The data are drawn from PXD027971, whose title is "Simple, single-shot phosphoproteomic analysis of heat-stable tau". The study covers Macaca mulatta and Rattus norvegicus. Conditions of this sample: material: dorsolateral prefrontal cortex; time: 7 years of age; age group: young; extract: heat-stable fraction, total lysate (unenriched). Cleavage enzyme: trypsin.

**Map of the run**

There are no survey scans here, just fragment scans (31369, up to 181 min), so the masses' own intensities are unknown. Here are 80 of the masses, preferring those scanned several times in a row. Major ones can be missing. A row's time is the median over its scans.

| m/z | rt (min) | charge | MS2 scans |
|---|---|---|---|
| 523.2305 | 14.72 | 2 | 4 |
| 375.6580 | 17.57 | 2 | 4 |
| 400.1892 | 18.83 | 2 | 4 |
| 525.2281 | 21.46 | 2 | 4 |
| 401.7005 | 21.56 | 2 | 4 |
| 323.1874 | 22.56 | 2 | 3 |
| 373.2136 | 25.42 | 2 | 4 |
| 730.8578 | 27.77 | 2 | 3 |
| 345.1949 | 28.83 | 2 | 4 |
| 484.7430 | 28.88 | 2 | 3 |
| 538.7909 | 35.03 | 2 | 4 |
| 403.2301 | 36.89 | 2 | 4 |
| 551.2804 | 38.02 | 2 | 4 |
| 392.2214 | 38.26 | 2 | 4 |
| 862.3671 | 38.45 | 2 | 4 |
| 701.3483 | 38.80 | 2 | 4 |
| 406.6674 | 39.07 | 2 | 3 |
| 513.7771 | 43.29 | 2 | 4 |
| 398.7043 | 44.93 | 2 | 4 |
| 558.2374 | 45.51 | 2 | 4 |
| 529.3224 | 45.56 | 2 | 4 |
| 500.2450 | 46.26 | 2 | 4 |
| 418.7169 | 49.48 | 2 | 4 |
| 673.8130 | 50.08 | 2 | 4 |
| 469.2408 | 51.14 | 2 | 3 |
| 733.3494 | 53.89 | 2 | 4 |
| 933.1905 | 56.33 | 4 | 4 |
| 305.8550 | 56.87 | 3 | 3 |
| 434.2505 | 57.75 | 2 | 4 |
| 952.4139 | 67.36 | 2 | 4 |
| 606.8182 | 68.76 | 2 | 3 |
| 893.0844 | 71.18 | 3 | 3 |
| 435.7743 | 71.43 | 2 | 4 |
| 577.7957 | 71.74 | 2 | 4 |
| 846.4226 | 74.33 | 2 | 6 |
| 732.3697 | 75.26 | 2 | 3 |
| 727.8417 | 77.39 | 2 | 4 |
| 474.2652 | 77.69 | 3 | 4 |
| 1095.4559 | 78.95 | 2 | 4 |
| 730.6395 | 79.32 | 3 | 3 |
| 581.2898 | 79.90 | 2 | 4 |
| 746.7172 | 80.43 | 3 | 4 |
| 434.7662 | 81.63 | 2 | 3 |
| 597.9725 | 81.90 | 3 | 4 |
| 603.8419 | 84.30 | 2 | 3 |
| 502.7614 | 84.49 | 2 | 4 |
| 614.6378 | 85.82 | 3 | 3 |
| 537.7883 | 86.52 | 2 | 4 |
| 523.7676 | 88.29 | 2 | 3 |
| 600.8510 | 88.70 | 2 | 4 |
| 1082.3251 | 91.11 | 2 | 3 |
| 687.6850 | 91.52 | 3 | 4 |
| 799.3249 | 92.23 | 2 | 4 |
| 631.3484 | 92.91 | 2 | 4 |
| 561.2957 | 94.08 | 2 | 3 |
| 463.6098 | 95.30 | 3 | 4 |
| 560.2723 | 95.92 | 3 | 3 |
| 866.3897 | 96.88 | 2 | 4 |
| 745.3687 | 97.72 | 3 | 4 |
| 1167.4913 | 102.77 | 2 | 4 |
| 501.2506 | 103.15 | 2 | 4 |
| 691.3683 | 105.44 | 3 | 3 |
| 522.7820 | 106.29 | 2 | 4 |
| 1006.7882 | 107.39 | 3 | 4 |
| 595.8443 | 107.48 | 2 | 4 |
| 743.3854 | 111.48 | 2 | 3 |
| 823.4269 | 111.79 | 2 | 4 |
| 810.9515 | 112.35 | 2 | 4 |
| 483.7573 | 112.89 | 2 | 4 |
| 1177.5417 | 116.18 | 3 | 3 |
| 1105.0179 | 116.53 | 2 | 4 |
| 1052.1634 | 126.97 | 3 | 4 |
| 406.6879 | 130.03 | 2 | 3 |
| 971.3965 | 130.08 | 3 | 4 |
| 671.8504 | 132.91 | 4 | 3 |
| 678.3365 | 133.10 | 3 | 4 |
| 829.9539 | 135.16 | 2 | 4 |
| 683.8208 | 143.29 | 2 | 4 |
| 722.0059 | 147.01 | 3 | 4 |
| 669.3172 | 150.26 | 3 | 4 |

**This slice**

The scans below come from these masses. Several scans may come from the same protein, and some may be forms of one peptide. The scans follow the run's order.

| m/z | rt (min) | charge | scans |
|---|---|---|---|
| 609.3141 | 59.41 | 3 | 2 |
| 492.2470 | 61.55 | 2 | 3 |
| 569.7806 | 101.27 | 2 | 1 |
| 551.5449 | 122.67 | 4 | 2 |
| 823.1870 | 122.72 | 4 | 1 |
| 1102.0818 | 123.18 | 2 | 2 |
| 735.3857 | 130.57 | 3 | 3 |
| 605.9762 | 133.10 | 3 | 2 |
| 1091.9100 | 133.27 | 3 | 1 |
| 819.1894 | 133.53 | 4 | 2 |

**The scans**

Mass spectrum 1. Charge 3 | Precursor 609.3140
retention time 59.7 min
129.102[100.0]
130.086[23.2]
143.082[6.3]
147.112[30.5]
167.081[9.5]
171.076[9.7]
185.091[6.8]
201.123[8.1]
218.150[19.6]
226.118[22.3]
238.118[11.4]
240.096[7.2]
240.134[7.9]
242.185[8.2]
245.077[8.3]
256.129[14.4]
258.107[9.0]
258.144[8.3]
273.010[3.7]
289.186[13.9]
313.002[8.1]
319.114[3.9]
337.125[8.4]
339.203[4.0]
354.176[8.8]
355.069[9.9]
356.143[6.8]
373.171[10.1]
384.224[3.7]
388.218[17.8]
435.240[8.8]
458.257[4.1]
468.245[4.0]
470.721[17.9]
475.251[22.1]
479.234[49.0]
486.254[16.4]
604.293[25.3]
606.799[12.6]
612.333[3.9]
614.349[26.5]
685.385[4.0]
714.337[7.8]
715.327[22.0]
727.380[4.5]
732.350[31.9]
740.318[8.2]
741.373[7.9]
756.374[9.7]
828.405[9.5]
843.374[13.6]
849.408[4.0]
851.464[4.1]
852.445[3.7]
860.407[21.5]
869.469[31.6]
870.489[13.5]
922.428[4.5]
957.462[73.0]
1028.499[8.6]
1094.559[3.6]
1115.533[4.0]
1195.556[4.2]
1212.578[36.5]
Assignments: y1 +K (147.11), y2 +A (218.15), y3 +A (289.19), y5 +GE (475.25), y6 +E (604.29), y7 +Q (732.35), y8 +Q (860.41), y9 +P (957.46), y9++ (479.23), y10 +A (1028.50), y11 +S (1115.53), y12 +P (1212.58), y12++ (606.80), y14++ +LK (727.38), b2 +KE (258.14), b3 +D (373.17), b4 +L (486.25), b5 +K (614.35), b8 +PSA (869.47), b8++ (435.24), y1-H2O (129.10), y1-NH3 (130.09), y2-NH3 (201.12), y7-H2O (714.34), y7-NH3 (715.33), y8-NH3 (843.37), y9-NH3++ (470.72), y12-NH3 (1195.56), b2-H2O (240.13), b3-NH3 (356.14), b4-H2O (468.25), b8-H2O (851.46), b8-NH3 (852.45), a4 (458.26), internal AA (143.08), internal PS-H2O (167.08), internal PS (185.09), internal PQ (226.12), internal PSA-H2O (238.12), internal QE-H2O (240.10), internal LK (242.19), internal ED (245.08), internal PSA (256.13), internal QE (258.11), internal PQQ (354.18), internal KPSA (384.22)
Rank 1: KEDLKPSAPQQEGEAAK
Match confidence: 99%
Other candidates: -

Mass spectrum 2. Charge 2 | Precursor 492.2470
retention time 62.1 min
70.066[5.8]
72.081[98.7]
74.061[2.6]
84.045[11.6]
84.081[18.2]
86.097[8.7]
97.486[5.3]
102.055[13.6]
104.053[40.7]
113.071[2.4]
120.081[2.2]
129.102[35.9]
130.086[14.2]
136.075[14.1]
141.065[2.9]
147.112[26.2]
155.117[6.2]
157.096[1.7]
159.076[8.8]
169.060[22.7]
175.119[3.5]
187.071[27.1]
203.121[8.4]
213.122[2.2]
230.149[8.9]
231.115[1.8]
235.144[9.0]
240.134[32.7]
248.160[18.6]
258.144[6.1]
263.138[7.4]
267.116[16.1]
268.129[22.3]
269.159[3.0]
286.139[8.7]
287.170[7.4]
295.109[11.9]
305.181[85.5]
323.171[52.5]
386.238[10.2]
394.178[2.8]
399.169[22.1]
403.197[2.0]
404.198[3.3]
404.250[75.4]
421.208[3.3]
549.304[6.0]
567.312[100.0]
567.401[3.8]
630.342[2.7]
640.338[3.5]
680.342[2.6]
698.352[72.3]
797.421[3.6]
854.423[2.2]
Assignments: y1 +K (147.11), y2 +T (248.16), y3 +G (305.18), y4 +V (404.25), y5 +Y (567.31), y6 +M (698.35), y7 +V (797.42), b2 +EG (187.07), b3 +V (286.14), y1-H2O (129.10), y1-NH3 (130.09), y2-H2O (230.15), y3-H2O (287.17), y4-H2O (386.24), y5-H2O (549.30), y6-H2O (680.34), b2-H2O (169.06), b3-H2O (268.13), b4-H2O (399.17), a1 (102.06), a2 (159.08), a3 (258.14), internal GV (157.10), internal VM-CO (203.12), internal VM (231.12), internal YV-CO (235.14), internal YV (263.14), internal MY-CO (267.12), internal MY (295.11), internal VMY (394.18), internal YVGT (421.21), immonium V (72.08), immonium T (74.06), immonium E-H2O (84.05), immonium K-NH3 (84.08), immonium M (104.05), immonium Y (136.08)
Rank 1: EGVMYVGTK
Match confidence: 99%
Other candidates: -

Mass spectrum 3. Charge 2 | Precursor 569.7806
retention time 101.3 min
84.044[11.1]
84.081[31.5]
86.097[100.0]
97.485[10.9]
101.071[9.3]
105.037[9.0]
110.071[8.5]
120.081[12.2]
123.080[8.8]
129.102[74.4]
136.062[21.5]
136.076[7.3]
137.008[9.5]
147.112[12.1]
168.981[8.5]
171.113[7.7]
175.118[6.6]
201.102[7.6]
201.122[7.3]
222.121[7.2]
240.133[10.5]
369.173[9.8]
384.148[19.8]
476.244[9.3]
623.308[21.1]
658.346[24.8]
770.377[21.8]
Assignments: y1 +R (175.12), y4 +DSV (476.24), y5 +F (623.31), y6 +F (770.38), b2 +[-17.0265]-QK (240.13), b3 +E (369.17), b2-H2O (222.12), a1 (84.04), immonium K-NH3 (84.08), immonium Q (101.07), immonium F (120.08)
Rank 1: [-17.0265]-QKEFFDSVR
Match confidence: 99%
Other candidates: -

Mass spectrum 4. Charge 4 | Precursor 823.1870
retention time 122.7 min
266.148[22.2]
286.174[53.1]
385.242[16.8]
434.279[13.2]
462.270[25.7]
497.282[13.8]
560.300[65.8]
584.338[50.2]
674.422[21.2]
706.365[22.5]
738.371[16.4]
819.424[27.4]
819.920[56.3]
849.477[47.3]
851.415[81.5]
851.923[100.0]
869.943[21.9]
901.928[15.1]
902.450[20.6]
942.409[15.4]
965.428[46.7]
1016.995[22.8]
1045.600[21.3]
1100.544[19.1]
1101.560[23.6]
Assignments: y5 (497.28), y14++ (738.37), y16++ +PE (851.42), y19++ +TET (1017.00), b3 +TAL (286.17), b4 +V (385.24), b6 +QA (584.34), b9 +PPA (849.48), b11 +PV (1045.60), y16-CH4SO++ (819.42), internal APP (266.15), internal PPAPV (462.27), y16++ isotope (851.92)
Rank 1: TALVQAPPAPVIVTETPEPAM[+15.9949]TSGVYRPPGAR
Match confidence: 90%
Other candidates: -

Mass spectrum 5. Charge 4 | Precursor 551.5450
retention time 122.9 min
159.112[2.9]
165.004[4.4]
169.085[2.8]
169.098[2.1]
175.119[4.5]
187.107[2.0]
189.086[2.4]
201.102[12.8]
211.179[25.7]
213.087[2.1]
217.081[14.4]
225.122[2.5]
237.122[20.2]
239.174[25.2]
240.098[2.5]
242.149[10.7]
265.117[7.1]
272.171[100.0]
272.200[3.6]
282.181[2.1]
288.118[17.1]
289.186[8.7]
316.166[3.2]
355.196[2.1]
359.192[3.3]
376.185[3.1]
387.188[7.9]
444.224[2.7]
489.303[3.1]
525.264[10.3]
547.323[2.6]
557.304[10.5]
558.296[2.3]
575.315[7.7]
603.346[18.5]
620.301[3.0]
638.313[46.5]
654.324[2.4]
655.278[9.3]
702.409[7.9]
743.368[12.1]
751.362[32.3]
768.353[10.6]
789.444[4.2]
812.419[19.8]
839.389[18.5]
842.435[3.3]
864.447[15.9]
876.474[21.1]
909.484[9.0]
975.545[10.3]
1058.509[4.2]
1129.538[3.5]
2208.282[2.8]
Assignments: y3 +AAK (289.19), y5 +TV (489.30), y6 +N (603.35), y7 +V (702.41), y8 +S (789.44), y9 +S (876.47), y10 +V (975.55), b3 +TKE (359.19), b7 (743.37), b8 +V (842.44), b10 +SE (1058.51), b11 +A (1129.54), b6-H2O (654.32)
Rank 1: TKEQANAVSEAVVSSVNTVAAK
Match confidence: 99%
Other candidates: -

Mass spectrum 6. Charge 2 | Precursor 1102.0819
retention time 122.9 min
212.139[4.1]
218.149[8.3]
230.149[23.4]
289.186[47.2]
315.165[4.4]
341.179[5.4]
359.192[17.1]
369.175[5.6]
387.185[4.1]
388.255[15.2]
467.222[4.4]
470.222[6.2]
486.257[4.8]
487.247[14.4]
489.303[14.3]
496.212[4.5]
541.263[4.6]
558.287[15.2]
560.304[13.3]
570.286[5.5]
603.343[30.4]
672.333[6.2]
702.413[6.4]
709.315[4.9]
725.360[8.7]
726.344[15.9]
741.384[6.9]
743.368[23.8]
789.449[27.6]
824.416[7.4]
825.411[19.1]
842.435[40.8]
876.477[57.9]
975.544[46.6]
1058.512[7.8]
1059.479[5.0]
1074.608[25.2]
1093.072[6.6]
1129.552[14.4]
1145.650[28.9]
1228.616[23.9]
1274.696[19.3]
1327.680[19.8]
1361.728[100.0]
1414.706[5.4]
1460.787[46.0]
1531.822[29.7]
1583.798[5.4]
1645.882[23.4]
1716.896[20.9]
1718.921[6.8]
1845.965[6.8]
Same neutral mass as scan 5, in a different charge state and at about the same time. The peaks in common include that scan's b11, y3, y5, y6, y7, y8, y9 and y10.
Assignments: y2 +AK (218.15), y3 +A (289.19), y4 +V (388.26), y5 +T (489.30), y6 +N (603.34), y7 +V (702.41), y8 +S (789.45), y9 +S (876.48), y10 +V (975.54), y11 +V (1074.61), y12 +A (1145.65), y13 +E (1274.70), y14 +S (1361.73), y15 +V (1460.79), y16 +A (1531.82), y17 +N (1645.88), y18 +A (1716.90), b2 +TK (230.15), b3 +E (359.19), b4 +Q (487.25), b5 +A (558.29), b6 +N (672.33), b7 +A (743.37), b8 +V (842.44), b10 +SE (1058.51), b11 +A (1129.55), b12 +V (1228.62), b13 +V (1327.68), b14 +S (1414.71), b2-H2O (212.14), b3-H2O (341.18), b4-NH3 (470.22), b5-NH3 (541.26), b7-H2O (725.36), b7-NH3 (726.34), b8-H2O (824.42), b8-NH3 (825.41), b16-NH3 (1583.80), prec-H2O++ (1093.07), internal VNT (315.17), internal AVSE (387.19)
Rank 1: TKEQANAVSEAVVSSVNTVAAK
Match confidence: 99%
Other candidates: -

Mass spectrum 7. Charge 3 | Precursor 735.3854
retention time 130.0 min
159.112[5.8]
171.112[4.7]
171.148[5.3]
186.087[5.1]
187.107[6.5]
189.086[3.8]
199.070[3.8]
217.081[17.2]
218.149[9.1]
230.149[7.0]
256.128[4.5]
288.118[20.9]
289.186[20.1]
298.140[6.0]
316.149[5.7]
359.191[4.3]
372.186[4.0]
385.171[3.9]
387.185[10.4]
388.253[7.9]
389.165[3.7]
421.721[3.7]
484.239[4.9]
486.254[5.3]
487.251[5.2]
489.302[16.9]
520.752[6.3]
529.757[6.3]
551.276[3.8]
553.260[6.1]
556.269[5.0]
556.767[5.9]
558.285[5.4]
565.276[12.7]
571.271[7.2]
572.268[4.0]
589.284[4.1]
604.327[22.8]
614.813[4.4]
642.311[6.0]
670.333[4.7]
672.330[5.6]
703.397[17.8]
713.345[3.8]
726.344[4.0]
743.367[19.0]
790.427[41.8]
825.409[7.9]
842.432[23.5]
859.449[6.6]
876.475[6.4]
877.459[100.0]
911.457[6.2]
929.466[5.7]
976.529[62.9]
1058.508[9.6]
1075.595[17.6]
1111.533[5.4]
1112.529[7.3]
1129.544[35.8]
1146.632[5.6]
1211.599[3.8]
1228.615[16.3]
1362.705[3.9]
Relative to scan 5, the neutral mass is about 0.98 Da heavier. Recurring here: scan 5's b3, b7, b8, b10, b11, y3 and y5. Shifted by that mass: scan 5's y6 to 604.33, y7 to 703.40, y8 to 790.43, y9 to 877.46, y10 to 976.53.
Assignments: y2 +AK (218.15), y3 +A (289.19), y4 +V (388.25), y5 +T (489.30), y6 +N[+0.9840] (604.33), y7 +V (703.40), y8 +S (790.43), y9 +S (877.46), y10 +V (976.53), y11 +V (1075.60), y12 +A (1146.63), y14 +SE (1362.71), y18++ (859.45), b2 +TK (230.15), b3 +E (359.19), b4 +Q (487.25), b5 +A (558.29), b6 +N (672.33), b7 +A (743.37), b7++ (372.19), b8 +V (842.43), b8++ (421.72), b9 +S (929.47), b10 +E (1058.51), b10++ (529.76), b11 +A (1129.54), b11++ (565.28), b12 +V (1228.62), b12++ (614.81), b7-NH3 (726.34), b8-NH3 (825.41), b9-H2O (911.46), b10-H2O++ (520.75), b11-H2O (1111.53), b11-H2O++ (556.27), b11-NH3++ (556.77), internal VS-CO (159.11), internal AV (171.11), internal AN (186.09), internal VS (187.11), internal SE-CO (189.09), internal SE-H2O (199.07), internal SE (217.08), internal SEA (288.12), internal VSE-H2O (298.14), internal VSE (316.15), internal AVSE (387.19), internal SSVN[+0.9840] (389.17), b11-H2O isotope (1112.53)
Rank 1: TKEQANAVSEAVVSSVN[+0.9840]TVAAK
Match confidence: 99%
Other candidates: -

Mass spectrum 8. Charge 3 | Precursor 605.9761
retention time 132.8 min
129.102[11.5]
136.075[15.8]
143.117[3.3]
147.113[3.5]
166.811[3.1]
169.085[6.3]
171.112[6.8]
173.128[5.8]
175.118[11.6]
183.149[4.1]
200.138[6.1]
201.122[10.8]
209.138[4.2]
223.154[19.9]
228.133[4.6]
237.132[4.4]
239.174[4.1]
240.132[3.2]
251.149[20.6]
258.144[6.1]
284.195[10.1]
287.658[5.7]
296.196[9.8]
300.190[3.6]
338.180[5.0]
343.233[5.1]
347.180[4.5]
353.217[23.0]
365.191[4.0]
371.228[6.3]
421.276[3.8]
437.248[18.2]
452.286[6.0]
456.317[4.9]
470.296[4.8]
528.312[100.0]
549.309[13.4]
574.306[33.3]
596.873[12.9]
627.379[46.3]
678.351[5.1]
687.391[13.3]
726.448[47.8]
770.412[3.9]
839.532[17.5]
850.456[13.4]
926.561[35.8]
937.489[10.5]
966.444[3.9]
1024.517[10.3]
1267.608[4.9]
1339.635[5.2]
Assignments: y1 +R (175.12), y2 +Y (338.18), y3 +V (437.25), y4 +H (574.31), y4++ (287.66), y5 +I (687.39), y6 +Y (850.46), y7 +S (937.49), y8 +S (1024.52), y10 +EN (1267.61), b2 +HL (251.15), b3 +N (365.19), b5 +LA (549.31), b6 +E (678.35), b3-H2O (347.18), a2 (223.15), immonium Y (136.08)
Rank 1: HLNLAENSSYIHVYR
Match confidence: 99%
Other candidates: -
Probably mixed in: LGLSLVVPGGGIK, charge 2, m/z 605.38; its peaks: y1 (147.11), b2 (171.11), b3 (284.20), b4 (371.23), y6 (528.31), y7 (627.38), y8 (726.45), y9 (839.53), y10 (926.56)

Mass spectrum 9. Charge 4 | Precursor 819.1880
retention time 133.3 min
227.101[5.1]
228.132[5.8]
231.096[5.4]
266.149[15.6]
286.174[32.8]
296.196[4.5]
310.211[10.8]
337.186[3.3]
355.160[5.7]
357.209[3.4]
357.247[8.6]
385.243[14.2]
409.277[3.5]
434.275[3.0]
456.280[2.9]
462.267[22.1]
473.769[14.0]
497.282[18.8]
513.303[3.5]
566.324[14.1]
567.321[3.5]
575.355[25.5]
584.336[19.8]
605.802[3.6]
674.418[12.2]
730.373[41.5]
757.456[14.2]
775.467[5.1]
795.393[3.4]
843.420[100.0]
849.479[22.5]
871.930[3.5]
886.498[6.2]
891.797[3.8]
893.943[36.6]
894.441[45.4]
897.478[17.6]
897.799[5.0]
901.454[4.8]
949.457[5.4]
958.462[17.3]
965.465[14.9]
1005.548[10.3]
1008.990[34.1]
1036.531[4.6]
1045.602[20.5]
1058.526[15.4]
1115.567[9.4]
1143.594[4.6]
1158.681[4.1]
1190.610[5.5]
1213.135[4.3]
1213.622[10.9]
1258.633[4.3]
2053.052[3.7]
Compared with scan 4, the neutral mass is about 16.00 Da lighter. Shared peaks include that scan's b3, b4, b6, b9, b11 and y5. Moved by the same mass, divided by the ion's charge: scan 4's y14++ to 730.37, y16++ to 843.42, y19++ to 1008.99.
Assignments: y5 (497.28), y14++ (730.37), y16++ +PE (843.42), y17++ +T (893.94), y18++ +E (958.46), y19++ +T (1008.99), y20++ +V (1058.53), y23++ +PVI (1213.14), y26+++ +PPA (897.48), b3 +TAL (286.17), b4 +V (385.24), b5 +Q (513.30), b6 +A (584.34), b9 +PPA (849.48), b11 +PV (1045.60), b12 +I (1158.68), y11-NH3 (1143.59), y18-H2O++ (949.46), b6-H2O (566.32), a4 (357.25), internal PE (227.10), internal VQ (228.13), internal TE (231.10), internal APP (266.15), internal PVI (310.21), internal APPA (337.19), internal PVIV (409.28), internal PPAPV (462.27), internal PPAPVI (575.36), y17++ isotope (894.44)
Rank 1: TALVQAPPAPVIVTETPEPAMTSGVYRPPGAR
Match confidence: 90%
Other candidates: -

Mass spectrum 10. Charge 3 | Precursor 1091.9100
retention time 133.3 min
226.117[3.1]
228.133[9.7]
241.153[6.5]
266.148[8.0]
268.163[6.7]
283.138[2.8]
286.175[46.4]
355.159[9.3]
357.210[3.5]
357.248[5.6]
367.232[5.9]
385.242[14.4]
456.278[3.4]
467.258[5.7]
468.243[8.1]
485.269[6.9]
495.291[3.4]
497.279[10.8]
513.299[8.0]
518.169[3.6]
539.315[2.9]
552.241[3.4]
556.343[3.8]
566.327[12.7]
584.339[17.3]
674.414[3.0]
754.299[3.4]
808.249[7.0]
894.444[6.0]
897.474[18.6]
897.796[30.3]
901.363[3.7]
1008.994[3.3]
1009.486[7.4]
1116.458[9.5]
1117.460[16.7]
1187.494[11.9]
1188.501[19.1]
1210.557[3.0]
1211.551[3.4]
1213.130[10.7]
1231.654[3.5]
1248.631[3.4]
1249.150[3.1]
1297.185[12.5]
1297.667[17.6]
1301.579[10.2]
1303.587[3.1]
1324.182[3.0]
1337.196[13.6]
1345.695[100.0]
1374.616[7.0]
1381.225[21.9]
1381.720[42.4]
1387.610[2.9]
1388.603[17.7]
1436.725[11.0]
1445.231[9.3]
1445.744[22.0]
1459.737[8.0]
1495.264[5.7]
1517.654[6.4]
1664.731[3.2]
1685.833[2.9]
The same neutral mass as scan 9, in a different charge state and at about the same time. Shared peaks include scan 9's b3, b4, b5, b6, y5, y19++ and y23++.
Assignments: y5 (497.28), y14 (1459.74), y16 +PE (1685.83), y19++ +TET (1008.99), y23++ (1213.13), y24++ +A (1248.63), y25++ +P (1297.19), y26++ +P (1345.70), y27++ +A (1381.23), y28++ +Q (1445.23), b3 +TAL (286.18), b4 +V (385.24), b5 +Q (513.30), b6 +A (584.34), y26-NH3++ (1337.20), y28-NH3++ (1436.73), b3-H2O (268.16), b4-H2O (367.23), b5-H2O (495.29), b6-H2O (566.33), a4 (357.25), a6 (556.34), internal PGA (226.12), internal VQ (228.13), internal APP (266.15), y27++ isotope (1381.72), y28++ isotope (1445.74)
Rank 1: TALVQAPPAPVIVTETPEPAMTSGVYRPPGAR
Match confidence: 90%
Other candidates: -
Probably mixed in: SGEEDFESLASQFSDC[+57.0215]SSAK, charge 2, m/z 1090.95; its peaks: b5 (518.17), y5 (552.24), y7 (754.30), y8 (901.36), y10 (1116.46), y11 (1187.49), y13 (1387.61)

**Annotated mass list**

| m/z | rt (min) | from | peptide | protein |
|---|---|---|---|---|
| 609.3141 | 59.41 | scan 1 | KEDLKPSAPQQEGEAAK | Gamma-synuclein (A0A8J8XDQ0) |
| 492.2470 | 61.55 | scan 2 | EGVMYVGTK | Gamma-synuclein (A0A8J8XDQ0) |
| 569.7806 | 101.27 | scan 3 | [-17.0265]-QKEFFDSVR | LRRFIP1 |
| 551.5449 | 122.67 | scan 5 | TKEQANAVSEAVVSSVNTVAAK | Gamma-synuclein (A0A8J8XDQ0) |
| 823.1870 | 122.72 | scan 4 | TALVQAPPAPVIVTETPEPAM[+15.9949]TSGVYRPPGAR | CDV3 |
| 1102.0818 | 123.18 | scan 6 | TKEQANAVSEAVVSSVNTVAAK | Gamma-synuclein (A0A8J8XDQ0) |
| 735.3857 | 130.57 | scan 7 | TKEQANAVSEAVVSSVN[+0.9840]TVAAK | Gamma-synuclein (A0A8J8XDQ0) |
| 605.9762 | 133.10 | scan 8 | HLNLAENSSYIHVYR | PACSIN1 |
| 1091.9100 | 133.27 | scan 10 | TALVQAPPAPVIVTETPEPAMTSGVYRPPGAR | CDV3 |
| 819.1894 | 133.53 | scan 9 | TALVQAPPAPVIVTETPEPAMTSGVYRPPGAR | CDV3 |

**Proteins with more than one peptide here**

- Scans 1, 2, 5, 6 and 7: 3 peptides of Gamma-synuclein (EGK_19662, A0A8J8XDQ0). These scans cover residues 35-43, 59-80 and 97-113 of its 127 residues.